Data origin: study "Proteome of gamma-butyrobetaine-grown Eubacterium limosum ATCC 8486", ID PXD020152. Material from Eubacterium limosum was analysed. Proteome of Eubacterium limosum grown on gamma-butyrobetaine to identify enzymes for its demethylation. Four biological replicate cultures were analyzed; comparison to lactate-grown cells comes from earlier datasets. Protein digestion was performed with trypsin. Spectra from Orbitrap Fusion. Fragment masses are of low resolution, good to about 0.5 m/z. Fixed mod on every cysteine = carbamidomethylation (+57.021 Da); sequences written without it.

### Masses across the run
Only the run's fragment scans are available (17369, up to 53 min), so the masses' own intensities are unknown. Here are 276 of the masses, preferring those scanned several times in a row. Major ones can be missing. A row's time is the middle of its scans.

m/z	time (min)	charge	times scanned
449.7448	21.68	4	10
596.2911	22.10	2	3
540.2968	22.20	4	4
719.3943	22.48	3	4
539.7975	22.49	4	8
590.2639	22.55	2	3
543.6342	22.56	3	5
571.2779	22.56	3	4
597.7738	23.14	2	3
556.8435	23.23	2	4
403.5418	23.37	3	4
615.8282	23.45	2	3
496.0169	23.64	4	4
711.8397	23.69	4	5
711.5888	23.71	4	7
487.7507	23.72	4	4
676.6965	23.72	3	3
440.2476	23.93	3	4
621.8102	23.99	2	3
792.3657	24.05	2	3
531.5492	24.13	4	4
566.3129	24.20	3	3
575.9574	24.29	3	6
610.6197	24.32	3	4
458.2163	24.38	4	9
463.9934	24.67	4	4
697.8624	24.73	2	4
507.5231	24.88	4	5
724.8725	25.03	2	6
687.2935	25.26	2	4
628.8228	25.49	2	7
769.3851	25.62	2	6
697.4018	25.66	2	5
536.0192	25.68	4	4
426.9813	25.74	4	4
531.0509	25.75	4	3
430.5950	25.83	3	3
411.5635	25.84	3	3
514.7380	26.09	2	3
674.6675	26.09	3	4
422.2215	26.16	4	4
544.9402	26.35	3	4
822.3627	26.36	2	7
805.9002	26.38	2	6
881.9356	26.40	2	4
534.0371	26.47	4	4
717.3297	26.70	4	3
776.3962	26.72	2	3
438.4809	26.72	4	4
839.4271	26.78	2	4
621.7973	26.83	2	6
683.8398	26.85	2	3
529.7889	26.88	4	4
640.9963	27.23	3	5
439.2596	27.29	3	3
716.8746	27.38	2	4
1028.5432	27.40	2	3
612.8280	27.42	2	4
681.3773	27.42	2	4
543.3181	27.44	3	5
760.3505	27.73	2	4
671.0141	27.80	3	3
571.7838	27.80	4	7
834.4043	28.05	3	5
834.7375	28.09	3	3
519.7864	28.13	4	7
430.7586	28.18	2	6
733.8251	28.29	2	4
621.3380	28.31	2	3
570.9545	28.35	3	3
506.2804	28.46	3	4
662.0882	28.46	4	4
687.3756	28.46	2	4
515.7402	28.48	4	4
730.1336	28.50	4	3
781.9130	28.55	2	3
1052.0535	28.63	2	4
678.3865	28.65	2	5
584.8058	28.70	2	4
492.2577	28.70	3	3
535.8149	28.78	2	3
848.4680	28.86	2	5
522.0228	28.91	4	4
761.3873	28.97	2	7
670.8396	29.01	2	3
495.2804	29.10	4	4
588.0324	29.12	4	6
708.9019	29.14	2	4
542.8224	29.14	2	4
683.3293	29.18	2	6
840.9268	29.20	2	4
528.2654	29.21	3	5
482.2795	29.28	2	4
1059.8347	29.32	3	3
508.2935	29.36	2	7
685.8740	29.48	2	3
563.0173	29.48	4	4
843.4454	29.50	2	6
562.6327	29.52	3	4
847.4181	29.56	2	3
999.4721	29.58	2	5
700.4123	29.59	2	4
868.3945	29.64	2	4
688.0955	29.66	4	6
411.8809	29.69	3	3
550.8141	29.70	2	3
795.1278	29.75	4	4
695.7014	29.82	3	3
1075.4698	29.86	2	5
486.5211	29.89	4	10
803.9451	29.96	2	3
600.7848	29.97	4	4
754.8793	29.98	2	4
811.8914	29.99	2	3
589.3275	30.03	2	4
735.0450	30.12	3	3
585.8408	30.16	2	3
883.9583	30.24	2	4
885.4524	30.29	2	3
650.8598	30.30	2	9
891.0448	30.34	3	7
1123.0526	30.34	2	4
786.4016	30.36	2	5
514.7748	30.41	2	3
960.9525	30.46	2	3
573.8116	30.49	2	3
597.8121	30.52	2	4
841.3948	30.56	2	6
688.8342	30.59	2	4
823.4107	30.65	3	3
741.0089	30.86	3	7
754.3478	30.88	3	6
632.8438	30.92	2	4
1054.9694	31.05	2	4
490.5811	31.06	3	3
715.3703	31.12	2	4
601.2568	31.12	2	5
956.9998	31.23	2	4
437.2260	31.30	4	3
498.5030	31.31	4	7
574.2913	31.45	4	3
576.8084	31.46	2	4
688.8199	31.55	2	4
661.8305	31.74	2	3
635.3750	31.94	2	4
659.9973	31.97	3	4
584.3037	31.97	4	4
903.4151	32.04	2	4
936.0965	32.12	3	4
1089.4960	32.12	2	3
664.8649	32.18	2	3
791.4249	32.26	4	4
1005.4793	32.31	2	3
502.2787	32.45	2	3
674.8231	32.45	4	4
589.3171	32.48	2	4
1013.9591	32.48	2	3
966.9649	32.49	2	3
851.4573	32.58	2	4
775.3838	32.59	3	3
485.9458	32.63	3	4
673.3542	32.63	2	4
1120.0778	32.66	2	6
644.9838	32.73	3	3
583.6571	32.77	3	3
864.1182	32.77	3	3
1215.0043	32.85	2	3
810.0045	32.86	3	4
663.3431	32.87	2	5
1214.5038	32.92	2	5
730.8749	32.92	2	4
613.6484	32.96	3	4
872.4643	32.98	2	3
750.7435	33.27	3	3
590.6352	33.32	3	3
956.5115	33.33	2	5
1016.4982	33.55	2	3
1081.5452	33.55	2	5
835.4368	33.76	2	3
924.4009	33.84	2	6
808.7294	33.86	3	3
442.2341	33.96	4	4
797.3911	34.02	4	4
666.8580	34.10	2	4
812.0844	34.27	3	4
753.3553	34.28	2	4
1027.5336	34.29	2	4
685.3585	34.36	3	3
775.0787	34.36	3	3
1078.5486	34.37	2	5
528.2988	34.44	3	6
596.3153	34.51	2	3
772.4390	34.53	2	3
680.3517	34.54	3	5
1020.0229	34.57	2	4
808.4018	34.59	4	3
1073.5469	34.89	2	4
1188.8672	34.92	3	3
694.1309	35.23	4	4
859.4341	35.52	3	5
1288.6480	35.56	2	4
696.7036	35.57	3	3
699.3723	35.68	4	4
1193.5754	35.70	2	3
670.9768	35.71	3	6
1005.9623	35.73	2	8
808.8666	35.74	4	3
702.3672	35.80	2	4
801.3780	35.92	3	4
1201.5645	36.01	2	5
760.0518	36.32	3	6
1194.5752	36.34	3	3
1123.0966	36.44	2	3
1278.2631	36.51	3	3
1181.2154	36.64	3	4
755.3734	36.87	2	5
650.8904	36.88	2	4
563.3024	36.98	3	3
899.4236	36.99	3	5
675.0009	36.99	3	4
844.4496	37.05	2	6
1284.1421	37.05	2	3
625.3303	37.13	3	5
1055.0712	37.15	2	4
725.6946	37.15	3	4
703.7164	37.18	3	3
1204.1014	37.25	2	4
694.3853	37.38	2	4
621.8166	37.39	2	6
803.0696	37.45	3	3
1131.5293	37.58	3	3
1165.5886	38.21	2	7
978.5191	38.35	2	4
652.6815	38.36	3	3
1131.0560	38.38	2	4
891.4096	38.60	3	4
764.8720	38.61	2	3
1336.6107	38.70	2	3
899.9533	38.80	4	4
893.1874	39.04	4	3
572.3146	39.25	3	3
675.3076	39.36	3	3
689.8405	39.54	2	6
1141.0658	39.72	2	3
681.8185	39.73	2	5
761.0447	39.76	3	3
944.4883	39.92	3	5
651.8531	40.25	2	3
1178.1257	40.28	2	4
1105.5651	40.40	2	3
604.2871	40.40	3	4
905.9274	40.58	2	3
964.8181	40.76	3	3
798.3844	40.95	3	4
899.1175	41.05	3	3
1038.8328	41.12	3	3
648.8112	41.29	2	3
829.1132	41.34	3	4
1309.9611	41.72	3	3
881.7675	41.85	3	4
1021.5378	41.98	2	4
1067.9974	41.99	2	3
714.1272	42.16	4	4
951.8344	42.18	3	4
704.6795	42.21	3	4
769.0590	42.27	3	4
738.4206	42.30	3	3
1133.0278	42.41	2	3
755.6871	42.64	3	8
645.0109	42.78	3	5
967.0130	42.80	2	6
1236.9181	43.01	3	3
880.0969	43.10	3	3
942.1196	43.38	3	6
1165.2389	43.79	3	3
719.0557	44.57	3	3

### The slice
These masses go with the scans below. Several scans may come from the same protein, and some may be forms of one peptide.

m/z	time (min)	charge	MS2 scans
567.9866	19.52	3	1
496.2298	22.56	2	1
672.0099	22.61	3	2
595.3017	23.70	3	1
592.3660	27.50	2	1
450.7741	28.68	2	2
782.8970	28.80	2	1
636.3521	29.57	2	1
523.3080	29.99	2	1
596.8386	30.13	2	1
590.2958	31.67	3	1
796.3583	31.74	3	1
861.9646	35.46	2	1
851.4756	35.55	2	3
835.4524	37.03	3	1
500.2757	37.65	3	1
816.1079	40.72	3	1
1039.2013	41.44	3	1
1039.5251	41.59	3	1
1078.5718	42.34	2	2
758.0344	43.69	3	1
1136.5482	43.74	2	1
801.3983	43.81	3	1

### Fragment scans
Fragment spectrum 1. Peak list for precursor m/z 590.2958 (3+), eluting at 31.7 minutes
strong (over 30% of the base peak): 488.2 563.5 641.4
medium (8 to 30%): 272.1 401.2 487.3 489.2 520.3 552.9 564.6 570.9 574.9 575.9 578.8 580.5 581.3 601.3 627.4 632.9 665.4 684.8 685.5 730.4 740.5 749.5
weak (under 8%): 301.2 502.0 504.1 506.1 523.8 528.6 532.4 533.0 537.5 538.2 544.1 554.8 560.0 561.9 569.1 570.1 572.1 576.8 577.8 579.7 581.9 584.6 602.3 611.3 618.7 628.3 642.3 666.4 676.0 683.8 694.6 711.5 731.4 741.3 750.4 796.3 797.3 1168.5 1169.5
Interpretation: MHILGIMNEEISEPR (prob. 0.99)
Matched peaks: 272.1 y2, 401.2 y3, 488.2 y4, 601.3 y5, 301.2 y5++, 730.4 y6, 487.3 y8++, 552.9 y9++, 665.4 b6, 520.3 b9++, 1168.5 b10, 641.4 b11++, 684.8 b12++, 749.5 b13++, 575.9 b10-H2O++, 740.5 b13-H2O++, 489.2 y4 isotope, 602.3 y5 isotope, 666.4 b6 isotope, 731.4 y6 isotope, 1169.5 b10 isotope

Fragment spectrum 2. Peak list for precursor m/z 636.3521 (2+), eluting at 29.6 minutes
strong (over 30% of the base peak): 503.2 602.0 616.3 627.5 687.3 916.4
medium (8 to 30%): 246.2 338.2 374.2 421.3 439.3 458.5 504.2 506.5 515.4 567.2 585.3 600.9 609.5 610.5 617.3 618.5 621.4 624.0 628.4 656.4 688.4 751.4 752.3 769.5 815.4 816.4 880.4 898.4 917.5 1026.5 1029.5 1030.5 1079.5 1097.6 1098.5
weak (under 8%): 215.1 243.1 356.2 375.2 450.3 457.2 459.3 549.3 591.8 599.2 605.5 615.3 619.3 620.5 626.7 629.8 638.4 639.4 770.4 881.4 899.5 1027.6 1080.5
Interpretation: EILTQALEQAR (prob. 0.99)
Matched peaks: 246.2 y2, 374.2 y3, 503.2 y4, 616.3 y5, 687.3 y6, 815.4 y7, 916.4 y8, 1029.5 y9, 515.4 y9++, 243.1 b2, 457.2 b4, 585.3 b5, 656.4 b6, 769.5 b7, 898.4 b8, 1026.5 b9, 1097.6 b10, 338.2 b3-H2O, 439.3 b4-H2O, 567.2 b5-H2O, 638.4 b6-H2O, 751.4 b7-H2O, 880.4 b8-H2O, 1079.5 b10-H2O, 215.1 a2, 627.5 prec-H2O++, 375.2 y3 isotope, 504.2 y4 isotope, 617.3 y5 isotope, 688.4 y6 isotope, 752.3 b7-H2O isotope, 770.4 b7 isotope, 816.4 y7 isotope, 917.5 y8 isotope, 1027.6 b9 isotope, 1030.5 y9 isotope, 1098.5 b10 isotope

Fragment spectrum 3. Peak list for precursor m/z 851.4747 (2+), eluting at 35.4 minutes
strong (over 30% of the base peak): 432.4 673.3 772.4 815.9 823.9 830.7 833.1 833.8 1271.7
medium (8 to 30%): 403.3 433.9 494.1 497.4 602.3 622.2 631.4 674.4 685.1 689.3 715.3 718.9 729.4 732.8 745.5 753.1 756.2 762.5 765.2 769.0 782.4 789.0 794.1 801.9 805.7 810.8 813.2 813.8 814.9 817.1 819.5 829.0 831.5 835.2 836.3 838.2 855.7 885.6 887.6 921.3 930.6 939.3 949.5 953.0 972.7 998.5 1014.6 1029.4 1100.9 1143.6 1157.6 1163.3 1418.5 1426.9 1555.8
Interpretation: IVAFQEEIVAAVGVEK (prob. 0.99)
Matched peaks: 432.4 y4, 602.3 y6, 673.3 y7, 772.4 y8, 885.6 y9, 1014.6 y10, 1143.6 y11, 1271.7 y12, 745.5 y14++, 930.6 b8, 1029.4 b9, 1426.9 b14, 1555.8 b15, 403.3 a4, 674.4 y7 isotope

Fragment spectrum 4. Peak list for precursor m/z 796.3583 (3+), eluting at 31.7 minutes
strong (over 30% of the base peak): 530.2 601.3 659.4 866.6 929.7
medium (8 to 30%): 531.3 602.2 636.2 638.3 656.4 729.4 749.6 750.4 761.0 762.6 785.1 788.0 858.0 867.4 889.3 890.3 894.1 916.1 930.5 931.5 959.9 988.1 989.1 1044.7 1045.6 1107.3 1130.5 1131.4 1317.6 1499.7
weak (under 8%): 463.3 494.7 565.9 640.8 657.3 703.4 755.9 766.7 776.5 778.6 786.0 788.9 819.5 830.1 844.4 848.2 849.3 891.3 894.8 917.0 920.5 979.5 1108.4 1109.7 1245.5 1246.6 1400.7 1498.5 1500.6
Interpretation: GIELGSVYCQYEVCQAPEER (prob. 0.99)
Matched peaks: 530.2 y4, 601.3 y5, 729.4 y6, 889.3 y7, 494.7 y8++, 640.8 y10++, 785.1 y12++, 866.6 y13++, 916.1 y14++, 959.9 y15++, 988.1 y16++, 1044.7 y17++, 656.4 b7, 819.5 b8, 979.5 b9, 636.2 b11++, 830.1 b14++, 894.1 b15++, 929.7 b16++, 1107.3 b19++, 638.3 b7-H2O, 920.5 b16-H2O++, 531.3 y4 isotope, 602.2 y5 isotope, 657.3 b7 isotope, 890.3 y7 isotope

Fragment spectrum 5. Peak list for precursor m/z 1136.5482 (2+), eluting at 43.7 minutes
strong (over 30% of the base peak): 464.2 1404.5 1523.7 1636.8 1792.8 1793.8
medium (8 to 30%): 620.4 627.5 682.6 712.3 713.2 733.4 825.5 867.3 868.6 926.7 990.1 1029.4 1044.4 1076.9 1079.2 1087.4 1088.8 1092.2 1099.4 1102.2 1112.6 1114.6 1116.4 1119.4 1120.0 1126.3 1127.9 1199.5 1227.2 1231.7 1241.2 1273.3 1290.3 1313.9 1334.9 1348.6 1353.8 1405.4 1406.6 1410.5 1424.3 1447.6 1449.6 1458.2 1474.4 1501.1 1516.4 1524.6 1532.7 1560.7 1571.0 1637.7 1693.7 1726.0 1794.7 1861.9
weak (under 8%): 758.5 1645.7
Interpretation: LAILTDIQGMEDFLGDMDFK (prob. 0.90)
Matched peaks: 712.3 y6, 825.5 y7, 1087.4 y9, 1404.5 y12, 1532.7 y13, 1645.7 y14, 1861.9 y16, 1044.4 y18++, 627.5 b6, 868.6 b8, 1447.6 b13, 1560.7 b14, 1199.5 y10-NH3, 713.2 y6 isotope, 1405.4 y12 isotope

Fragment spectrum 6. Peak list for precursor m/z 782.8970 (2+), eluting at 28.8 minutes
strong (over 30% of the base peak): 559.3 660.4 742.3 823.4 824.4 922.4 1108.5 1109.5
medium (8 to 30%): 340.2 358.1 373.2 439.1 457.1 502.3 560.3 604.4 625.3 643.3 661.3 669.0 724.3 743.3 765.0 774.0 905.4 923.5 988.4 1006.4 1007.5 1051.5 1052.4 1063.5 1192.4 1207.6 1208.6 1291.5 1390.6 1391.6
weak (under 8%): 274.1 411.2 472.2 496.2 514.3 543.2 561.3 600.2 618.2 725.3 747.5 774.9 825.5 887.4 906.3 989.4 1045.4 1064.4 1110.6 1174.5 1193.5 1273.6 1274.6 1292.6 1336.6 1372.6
Interpretation: EVEVGEVYTGEVVR (prob. 0.99)
Matched peaks: 274.1 y2, 373.2 y3, 502.3 y4, 559.3 y5, 660.4 y6, 823.4 y7, 922.4 y8, 1051.5 y9, 1108.5 y10, 1207.6 y11, 604.4 y11++, 1336.6 y12, 669.0 y12++, 358.1 b3, 457.1 b4, 514.3 b5, 643.3 b6, 742.3 b7, 905.4 b8, 1006.4 b9, 1063.5 b10, 1192.4 b11, 1291.5 b12, 1390.6 b13, 340.2 b3-H2O, 439.1 b4-H2O, 496.2 b5-H2O, 625.3 b6-H2O, 724.3 b7-H2O, 887.4 b8-H2O, 988.4 b9-H2O, 1045.4 b10-H2O, 1174.5 b11-H2O, 1273.6 b12-H2O, 1372.6 b13-H2O, 774.0 prec-H2O++, 560.3 y5 isotope, 661.3 y6 isotope, 725.3 b7-H2O isotope, 743.3 b7 isotope, 824.4 y7 isotope, 906.3 b8 isotope, 923.5 y8 isotope, 989.4 b9-H2O isotope, 1007.5 b9 isotope, 1052.4 y9 isotope, 1064.4 b10 isotope, 1109.5 y10 isotope, 1193.5 b11 isotope, 1208.6 y11 isotope, 1274.6 b12-H2O isotope, 1292.6 b12 isotope, 1391.6 b13 isotope

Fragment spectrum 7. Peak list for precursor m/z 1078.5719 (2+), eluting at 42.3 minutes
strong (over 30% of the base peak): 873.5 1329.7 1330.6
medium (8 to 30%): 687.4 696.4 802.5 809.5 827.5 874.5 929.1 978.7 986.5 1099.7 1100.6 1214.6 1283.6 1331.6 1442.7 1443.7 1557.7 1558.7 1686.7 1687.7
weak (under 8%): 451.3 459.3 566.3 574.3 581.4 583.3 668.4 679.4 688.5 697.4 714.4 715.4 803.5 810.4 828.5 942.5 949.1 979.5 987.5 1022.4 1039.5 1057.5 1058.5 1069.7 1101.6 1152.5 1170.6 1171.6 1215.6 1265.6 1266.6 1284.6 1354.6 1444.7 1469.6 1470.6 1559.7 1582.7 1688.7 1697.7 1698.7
Interpretation: LSVGLEDINDLIADLDQALK with an M+1 precursor (prob. 0.90)
Matched peaks: 459.3 y4, 574.3 y5, 687.4 y6, 802.5 y7, 873.5 y8, 986.5 y9, 1099.7 y10, 1214.6 y11, 714.4 b7, 827.5 b8, 581.4 b6-H2O, 696.4 b7-H2O, 809.5 b8-H2O, 1039.5 b10-NH3, 1152.5 b11-NH3, 1265.6 b12-NH3, 688.5 y6 isotope, 715.4 b7 isotope, 803.5 y7 isotope, 828.5 b8 isotope, 874.5 y8 isotope, 987.5 y9 isotope, 1100.6 y10 isotope, 1215.6 y11 isotope, 1266.6 b12-NH3 isotope

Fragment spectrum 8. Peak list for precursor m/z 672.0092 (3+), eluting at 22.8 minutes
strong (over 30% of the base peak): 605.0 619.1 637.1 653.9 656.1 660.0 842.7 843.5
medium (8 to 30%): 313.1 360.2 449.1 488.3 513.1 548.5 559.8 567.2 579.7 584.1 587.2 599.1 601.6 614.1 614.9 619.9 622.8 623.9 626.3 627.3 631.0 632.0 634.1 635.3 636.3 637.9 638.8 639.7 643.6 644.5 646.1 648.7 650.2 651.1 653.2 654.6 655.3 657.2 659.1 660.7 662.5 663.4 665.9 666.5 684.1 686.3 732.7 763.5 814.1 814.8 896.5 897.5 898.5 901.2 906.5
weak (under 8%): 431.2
Interpretation: not identified

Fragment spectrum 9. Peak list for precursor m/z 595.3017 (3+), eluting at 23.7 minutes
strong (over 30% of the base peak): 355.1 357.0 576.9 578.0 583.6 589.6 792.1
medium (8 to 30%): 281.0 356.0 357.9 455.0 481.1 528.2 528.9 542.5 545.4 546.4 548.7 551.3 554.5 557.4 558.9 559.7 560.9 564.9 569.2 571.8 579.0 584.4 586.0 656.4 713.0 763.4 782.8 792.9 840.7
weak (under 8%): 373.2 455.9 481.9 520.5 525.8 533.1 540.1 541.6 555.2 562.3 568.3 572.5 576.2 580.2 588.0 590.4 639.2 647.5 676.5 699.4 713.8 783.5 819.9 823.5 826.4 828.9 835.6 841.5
Interpretation: NSGTLHTLHFAHTYGK (prob. 0.99)
Matched peaks: 676.5 y6, 823.5 y7, 656.4 y11++, 713.0 y12++, 763.4 y13++, 792.1 y14++, 835.6 y15++, 557.4 y15+++, 481.1 y8++ or b9++, 589.6 prec-H2O+++

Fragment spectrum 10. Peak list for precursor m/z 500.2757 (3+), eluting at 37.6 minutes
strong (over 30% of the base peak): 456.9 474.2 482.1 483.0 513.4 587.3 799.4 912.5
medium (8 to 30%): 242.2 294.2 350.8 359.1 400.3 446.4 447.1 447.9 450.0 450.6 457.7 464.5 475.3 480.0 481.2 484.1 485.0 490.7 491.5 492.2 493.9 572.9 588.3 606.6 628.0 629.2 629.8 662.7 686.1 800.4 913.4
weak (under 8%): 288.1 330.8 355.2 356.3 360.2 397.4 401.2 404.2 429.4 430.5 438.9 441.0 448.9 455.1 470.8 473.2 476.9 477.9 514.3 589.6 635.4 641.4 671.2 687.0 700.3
Interpretation: GAILDEEALIDALR (prob. 0.99)
Matched peaks: 288.1 y2, 359.1 y3, 474.2 y4, 587.3 y5, 294.2 y5++, 700.3 y6, 350.8 y6++, 450.6 y8++, 572.9 y10++, 629.2 y11++, 686.1 y12++, 242.2 b3, 355.2 b4, 799.4 b8, 400.3 b8++, 912.5 b9, 456.9 b9++, 513.4 b10++, 475.3 y4 isotope, 588.3 y5 isotope, 800.4 b8 isotope, 913.4 b9 isotope

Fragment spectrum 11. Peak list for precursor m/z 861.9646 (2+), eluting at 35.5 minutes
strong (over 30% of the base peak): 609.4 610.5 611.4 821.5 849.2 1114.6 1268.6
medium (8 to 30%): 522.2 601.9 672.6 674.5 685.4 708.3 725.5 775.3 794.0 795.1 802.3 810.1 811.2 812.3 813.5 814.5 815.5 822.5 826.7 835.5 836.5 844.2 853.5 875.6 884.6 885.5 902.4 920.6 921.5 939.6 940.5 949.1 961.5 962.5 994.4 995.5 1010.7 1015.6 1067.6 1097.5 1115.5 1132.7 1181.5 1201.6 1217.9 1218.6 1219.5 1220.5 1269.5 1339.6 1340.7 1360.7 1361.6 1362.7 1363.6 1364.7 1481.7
Interpretation: LQAAASNFVLVSEFAR (prob. 0.99)
Matched peaks: 522.2 y4, 609.4 y5, 708.3 y6, 821.5 y7, 920.6 y8, 1067.6 y9, 1181.5 y10, 1268.6 y11, 1339.6 y12, 1481.7 y14, 902.4 b9, 1015.6 b10, 1114.6 b11, 1201.6 b12, 1097.5 b11-NH3, 822.5 y7 isotope, 921.5 y8 isotope, 1115.5 b11 isotope, 1269.5 y11 isotope, 1340.7 y12 isotope

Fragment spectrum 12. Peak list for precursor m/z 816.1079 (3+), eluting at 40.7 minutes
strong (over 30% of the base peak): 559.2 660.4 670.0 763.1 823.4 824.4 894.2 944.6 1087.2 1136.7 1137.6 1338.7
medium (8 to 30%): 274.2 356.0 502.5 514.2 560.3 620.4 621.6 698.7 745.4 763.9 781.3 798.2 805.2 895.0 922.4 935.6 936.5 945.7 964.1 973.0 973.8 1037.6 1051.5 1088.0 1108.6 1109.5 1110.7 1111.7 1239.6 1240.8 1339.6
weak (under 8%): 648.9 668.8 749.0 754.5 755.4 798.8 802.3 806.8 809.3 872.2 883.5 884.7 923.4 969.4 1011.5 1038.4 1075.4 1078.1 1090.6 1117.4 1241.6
Relative to scan 6, the neutral mass is about 881.52 Da heavier. Recurring here: that scan's y4, y5, y6, y7, y8, y9, y10 and y12++. Shifted by that mass: that scan's b3 to 1239.6 (b11 here), b4 to 1338.7 (b12 here).
Interpretation: AIIEDIVKEVEVGEVYTGEVVR (prob. 0.99)
Matched peaks: 274.2 y2, 502.5 y4, 559.2 y5, 660.4 y6, 823.4 y7, 922.4 y8, 1051.5 y9, 1108.6 y10, 668.8 y12++, 1075.4 y19++, 754.5 b7, 1011.5 b9, 1110.7 b10, 1239.6 b11, 620.4 b11++, 1338.7 b12, 670.0 b12++, 698.7 b13++, 763.1 b14++, 894.2 b16++, 944.6 b17++, 973.0 b18++, 1037.6 b19++, 1087.2 b20++, 1136.7 b21++, 1090.6 y10-H2O, 935.6 b17-H2O++, 964.1 b18-H2O++, 1078.1 b20-H2O++, 514.2 a5, 560.3 y5 isotope, 824.4 y7 isotope, 923.4 y8 isotope, 1109.5 y10 isotope, 1111.7 b10 isotope, 1240.8 b11 isotope, 1339.6 b12 isotope

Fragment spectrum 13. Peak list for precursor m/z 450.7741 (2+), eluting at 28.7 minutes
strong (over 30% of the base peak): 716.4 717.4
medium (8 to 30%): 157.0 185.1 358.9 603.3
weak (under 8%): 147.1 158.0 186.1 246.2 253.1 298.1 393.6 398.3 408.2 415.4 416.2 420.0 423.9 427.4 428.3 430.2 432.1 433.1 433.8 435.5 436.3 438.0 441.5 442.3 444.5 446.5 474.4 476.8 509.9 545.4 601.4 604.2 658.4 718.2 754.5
Interpretation: AIIEDIVK (prob. 0.99)
Matched peaks: 474.4 y4, 603.3 y5, 716.4 y6, 358.9 y6++, 415.4 y7++, 185.1 b2, 298.1 b3, 427.4 b4, 754.5 b7, 157.0 a2, 604.2 y5 isotope, 717.4 y6 isotope

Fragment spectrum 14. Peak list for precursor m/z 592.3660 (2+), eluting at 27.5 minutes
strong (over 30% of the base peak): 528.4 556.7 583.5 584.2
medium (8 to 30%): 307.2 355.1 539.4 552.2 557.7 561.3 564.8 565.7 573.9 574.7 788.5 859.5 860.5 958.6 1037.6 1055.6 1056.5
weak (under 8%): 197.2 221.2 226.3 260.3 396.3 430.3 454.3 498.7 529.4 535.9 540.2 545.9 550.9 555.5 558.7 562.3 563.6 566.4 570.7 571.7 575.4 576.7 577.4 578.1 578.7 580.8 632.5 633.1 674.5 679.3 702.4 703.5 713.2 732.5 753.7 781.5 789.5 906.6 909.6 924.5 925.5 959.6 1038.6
Interpretation: KPVAGVAMGLIK (prob. 0.99)
Matched peaks: 260.3 y2, 430.3 y4, 561.3 y5, 632.5 y6, 788.5 y8, 859.5 y9, 958.6 y10, 1055.6 y11, 528.4 y11++, 396.3 b4, 552.2 b6, 924.5 b10, 1037.6 b11, 307.2 b3-H2O, 906.6 b10-H2O, 583.5 prec-H2O++, 562.3 y5 isotope, 789.5 y8 isotope, 860.5 y9 isotope, 925.5 b10 isotope, 959.6 y10 isotope, 1056.5 y11 isotope

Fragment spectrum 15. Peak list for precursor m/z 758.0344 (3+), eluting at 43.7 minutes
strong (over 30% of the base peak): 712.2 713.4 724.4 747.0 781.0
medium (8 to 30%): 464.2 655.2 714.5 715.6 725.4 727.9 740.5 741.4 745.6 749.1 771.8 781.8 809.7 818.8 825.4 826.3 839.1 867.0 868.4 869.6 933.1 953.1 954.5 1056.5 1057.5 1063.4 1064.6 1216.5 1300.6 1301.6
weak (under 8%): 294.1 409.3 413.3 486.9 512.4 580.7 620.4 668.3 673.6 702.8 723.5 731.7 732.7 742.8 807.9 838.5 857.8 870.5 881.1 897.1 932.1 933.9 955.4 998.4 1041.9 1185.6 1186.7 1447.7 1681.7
Same neutral mass as scan 5, in a different charge state and at about the same time. Shared peaks include that scan's b8, b13, y6 and y7.
Interpretation: LAILTDIQGMEDFLGDMDFK (prob. 0.99)
Matched peaks: 294.1 y2, 409.3 y3, 655.2 y5, 712.2 y6, 825.4 y7, 413.3 y7++, 486.9 y8++, 1216.5 y10, 702.8 y12++, 881.1 y15++, 512.4 b5, 740.5 b7, 868.4 b8, 1056.5 b10, 1185.6 b11, 1300.6 b12, 1447.7 b13, 724.4 b13++, 781.0 b14++, 809.7 b15++, 867.0 b16++, 1063.4 b19++, 771.8 b14-H2O++, 857.8 b16-H2O++, 713.4 y6 isotope, 741.4 b7 isotope

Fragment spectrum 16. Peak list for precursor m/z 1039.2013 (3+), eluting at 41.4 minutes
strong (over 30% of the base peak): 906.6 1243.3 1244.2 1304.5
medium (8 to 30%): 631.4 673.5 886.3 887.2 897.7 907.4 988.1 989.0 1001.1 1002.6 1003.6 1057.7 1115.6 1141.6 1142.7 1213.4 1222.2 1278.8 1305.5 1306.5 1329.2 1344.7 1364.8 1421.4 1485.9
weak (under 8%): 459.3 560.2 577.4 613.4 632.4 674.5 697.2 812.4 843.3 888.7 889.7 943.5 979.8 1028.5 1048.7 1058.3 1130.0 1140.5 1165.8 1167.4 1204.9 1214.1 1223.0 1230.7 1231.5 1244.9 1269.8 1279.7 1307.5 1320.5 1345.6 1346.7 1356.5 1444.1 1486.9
Interpretation: TEVVEHFGELYPEQLNDIDTILTALQK (prob. 0.99)
Matched peaks: 459.3 y4, 560.2 y5, 673.5 y6, 1002.6 y9, 1115.6 y10, 1230.7 y11, 1344.7 y12, 906.6 y16++, 988.1 y17++, 1028.5 b9, 1141.6 b10, 1304.5 b11, 886.3 b15++, 943.5 b16++, 1001.1 b17++, 1057.7 b18++, 1165.8 b20++, 1222.2 b21++, 1278.8 b22++, 1329.2 b23++, 1364.8 b24++, 1421.4 b25++, 897.7 y16-H2O++, 674.5 y6 isotope, 1003.6 y9 isotope, 1142.7 b10 isotope, 1231.5 y11 isotope, 1305.5 b11 isotope, 1345.6 y12 isotope

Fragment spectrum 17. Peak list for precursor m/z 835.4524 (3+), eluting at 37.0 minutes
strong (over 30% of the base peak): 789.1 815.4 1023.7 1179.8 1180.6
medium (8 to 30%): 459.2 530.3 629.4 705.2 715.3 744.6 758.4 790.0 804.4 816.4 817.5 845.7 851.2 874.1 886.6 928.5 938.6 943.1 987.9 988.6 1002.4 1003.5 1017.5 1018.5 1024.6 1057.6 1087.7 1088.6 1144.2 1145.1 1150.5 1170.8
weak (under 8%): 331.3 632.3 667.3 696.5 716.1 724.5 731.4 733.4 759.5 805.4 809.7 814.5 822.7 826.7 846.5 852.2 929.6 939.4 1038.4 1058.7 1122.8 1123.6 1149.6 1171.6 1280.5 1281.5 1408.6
Interpretation: IFETEIAGRPFSVEIGEVAQLAK (prob. 0.99)
Matched peaks: 331.3 y3, 459.2 y4, 530.3 y5, 629.4 y6, 758.4 y7, 815.4 y8, 928.5 y9, 1057.6 y10, 744.6 y14++, 822.7 y15++, 851.2 y16++, 886.6 y17++, 943.1 y18++, 1122.8 y21++, 733.4 b6, 804.4 b7, 1017.5 b9, 724.5 b13++, 789.1 b14++, 845.7 b15++, 874.1 b16++, 938.6 b17++, 987.9 b18++, 1023.7 b19++, 1087.7 b20++, 1144.2 b21++, 1179.8 b22++, 1170.8 b22-H2O++, 715.3 b6-H2O or b13-H2O++, 759.5 y7 isotope, 816.4 y8 isotope, 1018.5 b9 isotope, 1058.7 y10 isotope

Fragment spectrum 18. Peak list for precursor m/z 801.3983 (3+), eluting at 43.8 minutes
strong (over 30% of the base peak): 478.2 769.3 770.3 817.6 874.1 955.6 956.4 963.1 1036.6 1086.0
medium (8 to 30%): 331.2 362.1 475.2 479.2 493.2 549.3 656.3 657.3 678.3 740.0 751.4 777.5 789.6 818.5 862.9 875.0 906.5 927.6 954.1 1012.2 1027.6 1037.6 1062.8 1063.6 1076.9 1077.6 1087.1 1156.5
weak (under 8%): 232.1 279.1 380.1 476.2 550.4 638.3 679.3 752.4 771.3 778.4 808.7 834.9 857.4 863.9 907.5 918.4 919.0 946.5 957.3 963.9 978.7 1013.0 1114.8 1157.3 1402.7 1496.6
Interpretation: DYTLYLPTDELTAEVEAFVGR (prob. 0.99)
Matched peaks: 232.1 y2, 331.2 y3, 478.2 y4, 549.3 y5, 678.3 y6, 777.5 y7, 906.5 y8, 817.6 y15++, 874.1 y16++, 955.6 y17++, 1012.2 y18++, 1062.8 y19++, 279.1 b2, 380.1 b3, 493.2 b4, 656.3 b5, 769.3 b6, 1496.6 b13, 862.9 b15++, 927.6 b16++, 963.1 b17++, 1036.6 b18++, 1086.0 b19++, 1114.8 b20++, 946.5 y17-H2O++, 362.1 b3-H2O, 475.2 b4-H2O, 638.3 b5-H2O, 751.4 b6-H2O, 740.0 b13-H2O++, 918.4 b16-H2O++, 954.1 b17-H2O++, 1027.6 b18-H2O++, 476.2 b4-H2O isotope, 479.2 y4 isotope, 550.4 y5 isotope, 657.3 b5 isotope, 679.3 y6 isotope, 752.4 b6-H2O isotope, 770.3 b6 isotope, 778.4 y7 isotope, 907.5 y8 isotope

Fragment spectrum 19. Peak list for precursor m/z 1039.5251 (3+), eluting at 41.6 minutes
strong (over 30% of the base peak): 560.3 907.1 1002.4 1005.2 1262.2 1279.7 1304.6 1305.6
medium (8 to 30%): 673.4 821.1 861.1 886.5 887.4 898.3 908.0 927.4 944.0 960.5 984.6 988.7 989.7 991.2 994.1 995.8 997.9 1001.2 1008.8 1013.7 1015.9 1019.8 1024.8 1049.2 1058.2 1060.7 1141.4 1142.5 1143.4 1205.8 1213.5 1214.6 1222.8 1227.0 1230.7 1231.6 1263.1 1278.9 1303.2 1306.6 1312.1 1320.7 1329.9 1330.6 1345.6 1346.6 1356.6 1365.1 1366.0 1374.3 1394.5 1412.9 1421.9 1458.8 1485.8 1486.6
Compared with scan 16, the neutral mass is about 0.97 Da heavier. Recurring here: scan 16's b15++, b18++, b24++, b25++, y5, y9, y11 and y16++.
Interpretation: TEVVEHFGELYPEQLN[Deamidated]DIDTILTALQK (prob. 0.95)
Matched peaks: 560.3 y5, 887.4 y8, 1002.4 y9, 1230.7 y11, 1345.6 y12, 1458.8 y13, 907.1 y16++, 988.7 y17++, 1141.4 b10, 1304.6 b11, 886.5 b15++, 944.0 b16++, 1058.2 b18++, 1222.8 b21++, 1329.9 b23++, 1365.1 b24++, 1421.9 b25++, 1485.8 b26++, 1320.7 b23-H2O++, 673.4 y6 or y12++, 1213.5 b21-H2O++ or y11-NH3, 1142.5 b10 isotope, 1305.6 b11 isotope, 1346.6 y12 isotope

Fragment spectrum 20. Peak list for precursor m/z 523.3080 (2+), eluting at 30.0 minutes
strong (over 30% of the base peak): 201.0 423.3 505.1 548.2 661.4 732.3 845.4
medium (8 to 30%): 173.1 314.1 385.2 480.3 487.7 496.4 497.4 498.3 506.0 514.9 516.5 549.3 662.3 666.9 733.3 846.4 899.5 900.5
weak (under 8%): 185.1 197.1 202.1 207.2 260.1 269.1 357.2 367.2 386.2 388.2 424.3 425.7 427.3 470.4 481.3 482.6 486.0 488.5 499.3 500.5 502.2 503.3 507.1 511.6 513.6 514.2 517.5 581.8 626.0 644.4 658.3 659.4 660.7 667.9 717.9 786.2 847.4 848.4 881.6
Interpretation: SIIALCQLK (prob. 0.99)
Matched peaks: 260.1 y2, 388.2 y3, 548.2 y4, 661.4 y5, 732.3 y6, 845.4 y7, 423.3 y7++, 201.0 b2, 314.1 b3, 385.2 b4, 498.3 b5, 658.3 b6, 899.5 b8, 367.2 b4-H2O, 480.3 b5-H2O, 173.1 a2, 357.2 a4, 514.2 prec-H2O++, 386.2 b4 isotope, 499.3 b5 isotope, 549.3 y4 isotope, 659.4 b6 isotope, 662.3 y5 isotope, 733.3 y6 isotope, 846.4 y7 isotope, 900.5 b8 isotope

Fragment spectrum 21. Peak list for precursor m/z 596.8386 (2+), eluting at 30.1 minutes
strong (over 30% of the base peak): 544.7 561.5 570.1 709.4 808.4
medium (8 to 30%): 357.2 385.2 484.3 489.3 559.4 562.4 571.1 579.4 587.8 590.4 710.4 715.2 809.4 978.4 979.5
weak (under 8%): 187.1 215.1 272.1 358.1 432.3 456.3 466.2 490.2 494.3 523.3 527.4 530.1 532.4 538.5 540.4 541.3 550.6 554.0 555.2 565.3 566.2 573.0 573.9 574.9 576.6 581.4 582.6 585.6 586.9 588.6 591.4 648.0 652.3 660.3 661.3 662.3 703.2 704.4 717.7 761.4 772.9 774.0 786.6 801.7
Interpretation: TLGIVGYGSIGR (prob. 0.99)
Matched peaks: 432.3 y4, 489.3 y5, 652.3 y6, 709.4 y7, 808.4 y8, 978.4 y10, 272.1 b3, 385.2 b4, 484.3 b5, 541.3 b6, 704.4 b7, 761.4 b8, 466.2 b5-H2O, 523.3 b6-H2O, 187.1 a2, 357.2 a4, 456.3 a5, 587.8 prec-H2O++, 490.2 y5 isotope, 710.4 y7 isotope, 809.4 y8 isotope, 979.5 y10 isotope

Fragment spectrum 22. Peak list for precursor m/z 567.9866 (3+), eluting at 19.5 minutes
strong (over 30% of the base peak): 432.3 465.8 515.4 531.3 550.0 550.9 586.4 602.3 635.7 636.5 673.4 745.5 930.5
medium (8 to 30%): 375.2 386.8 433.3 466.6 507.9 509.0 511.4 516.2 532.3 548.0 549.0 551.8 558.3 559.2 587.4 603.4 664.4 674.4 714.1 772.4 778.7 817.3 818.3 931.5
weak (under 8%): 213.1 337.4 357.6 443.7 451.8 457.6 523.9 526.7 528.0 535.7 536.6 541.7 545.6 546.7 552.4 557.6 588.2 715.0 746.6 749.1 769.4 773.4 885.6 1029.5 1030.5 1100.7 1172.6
The same neutral mass as scan 3, at another charge, but 16 min earlier. The peaks in common include that scan's b8, b9, y4, y6, y7, y8, y9 and y14++.
Interpretation: IVAFQEEIVAAVGVEK (prob. 0.99)
Matched peaks: 375.2 y3, 432.3 y4, 531.3 y5, 602.3 y6, 673.4 y7, 337.4 y7++, 772.4 y8, 386.8 y8++, 885.6 y9, 507.9 y10++, 636.5 y12++, 745.5 y14++, 213.1 b2, 817.3 b7, 930.5 b8, 465.8 b8++, 1029.5 b9, 515.4 b9++, 1100.7 b10, 550.9 b10++, 586.4 b11++, 635.7 b12++, 664.4 b13++, 714.1 b14++, 778.7 b15++, 769.4 b15-H2O++, 433.3 y4 isotope, 532.3 y5 isotope, 603.4 y6 isotope, 674.4 y7 isotope, 773.4 y8 isotope, 818.3 b7 isotope, 931.5 b8 isotope, 1030.5 b9 isotope

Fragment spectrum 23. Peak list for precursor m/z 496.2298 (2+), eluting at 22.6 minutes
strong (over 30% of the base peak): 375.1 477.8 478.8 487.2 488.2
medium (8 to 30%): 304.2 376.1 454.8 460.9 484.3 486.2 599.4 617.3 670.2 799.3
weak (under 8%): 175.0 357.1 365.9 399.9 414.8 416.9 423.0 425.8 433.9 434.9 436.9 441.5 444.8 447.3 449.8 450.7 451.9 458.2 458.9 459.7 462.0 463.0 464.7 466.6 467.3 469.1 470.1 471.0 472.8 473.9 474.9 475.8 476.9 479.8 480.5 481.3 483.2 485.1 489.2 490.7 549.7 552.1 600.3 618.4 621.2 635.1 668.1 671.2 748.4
Interpretation: ENMELAER (prob. 0.99)
Matched peaks: 175.0 y1, 304.2 y2, 748.4 y6, 486.2 b4-H2O, 670.2 b6-H2O, 799.3 b7-H2O, 375.1 y3 or b3, 599.4 b5-H2O or y5-H2O, 617.3 y5 or b5, 487.2 prec-H2O++

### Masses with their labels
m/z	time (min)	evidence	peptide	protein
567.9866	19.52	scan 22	IVAFQEEIVAAVGVEK	pnp
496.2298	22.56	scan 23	ENMELAER	DNA processing protein DprA (A0AAC9W421)
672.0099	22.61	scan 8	not assigned	-
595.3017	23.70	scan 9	NSGTLHTLHFAHTYGK	DNA processing protein DprA (A0AAC9W421)
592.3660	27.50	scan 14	KPVAGVAMGLIK	pnp
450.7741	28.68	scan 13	AIIEDIVK	pnp
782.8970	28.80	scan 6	EVEVGEVYTGEVVR	pnp
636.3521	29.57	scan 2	EILTQALEQAR	pnp
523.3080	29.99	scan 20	SIIALCQLK	DNA processing protein DprA (A0AAC9W421)
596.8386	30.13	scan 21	TLGIVGYGSIGR	2-hydroxyacid dehydrogenase (A0ABT5US62)
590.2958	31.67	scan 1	MHILGIMNEEISEPR	pnp
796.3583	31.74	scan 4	GIELGSVYCQYEVCQAPEER	Sel1 repeat family protein (A0AAC9QTT3)
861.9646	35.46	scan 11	LQAAASNFVLVSEFAR	DNA processing protein DprA (A0AAC9W421)
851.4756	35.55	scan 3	IVAFQEEIVAAVGVEK	pnp
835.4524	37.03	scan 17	IFETEIAGRPFSVEIGEVAQLAK	pnp
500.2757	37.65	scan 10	GAILDEEALIDALR	2-hydroxyacid dehydrogenase (A0ABT5US62)
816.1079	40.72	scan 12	AIIEDIVKEVEVGEVYTGEVVR	pnp
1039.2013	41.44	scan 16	TEVVEHFGELYPEQLNDIDTILTALQK	pnp
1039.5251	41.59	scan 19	TEVVEHFGELYPEQLN[Deamidated]DIDTILTALQK	pnp
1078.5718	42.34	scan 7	LSVGLEDINDLIADLDQALK with an M+1 precursor	Cystathionine gamma-synthase (A0AAC9QTQ4)
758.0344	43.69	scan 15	LAILTDIQGMEDFLGDMDFK	pnp
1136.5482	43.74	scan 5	LAILTDIQGMEDFLGDMDFK	pnp
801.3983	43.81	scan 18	DYTLYLPTDELTAEVEAFVGR	pnp

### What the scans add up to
- Scans 1, 2, 3, 5, 6, 12, 13, 14, 15, 16, 17, 18, 19 and 22: 11 peptides of Polyribonucleotide nucleotidyltransferase (pnp, A0AAC9QWQ6). These scans cover residues 3-25, 212-227, 229-249, 272-298, 455-466, 471-490, 513-523, 527-541 and 606-627 of its 692 residues.
- Scans 9, 11, 20 and 23: 4 peptides of DNA processing protein DprA (B2M23_17780, A0AAC9W421). These scans cover residues 9-17, 186-193 and 222-253 of its 296 residues.
- Scans 10 and 21: 2 peptides of 2-hydroxyacid dehydrogenase (PTZ04_10520, A0ABT5US62). These scans cover residues 171-182 and 262-275 of its 344 residues.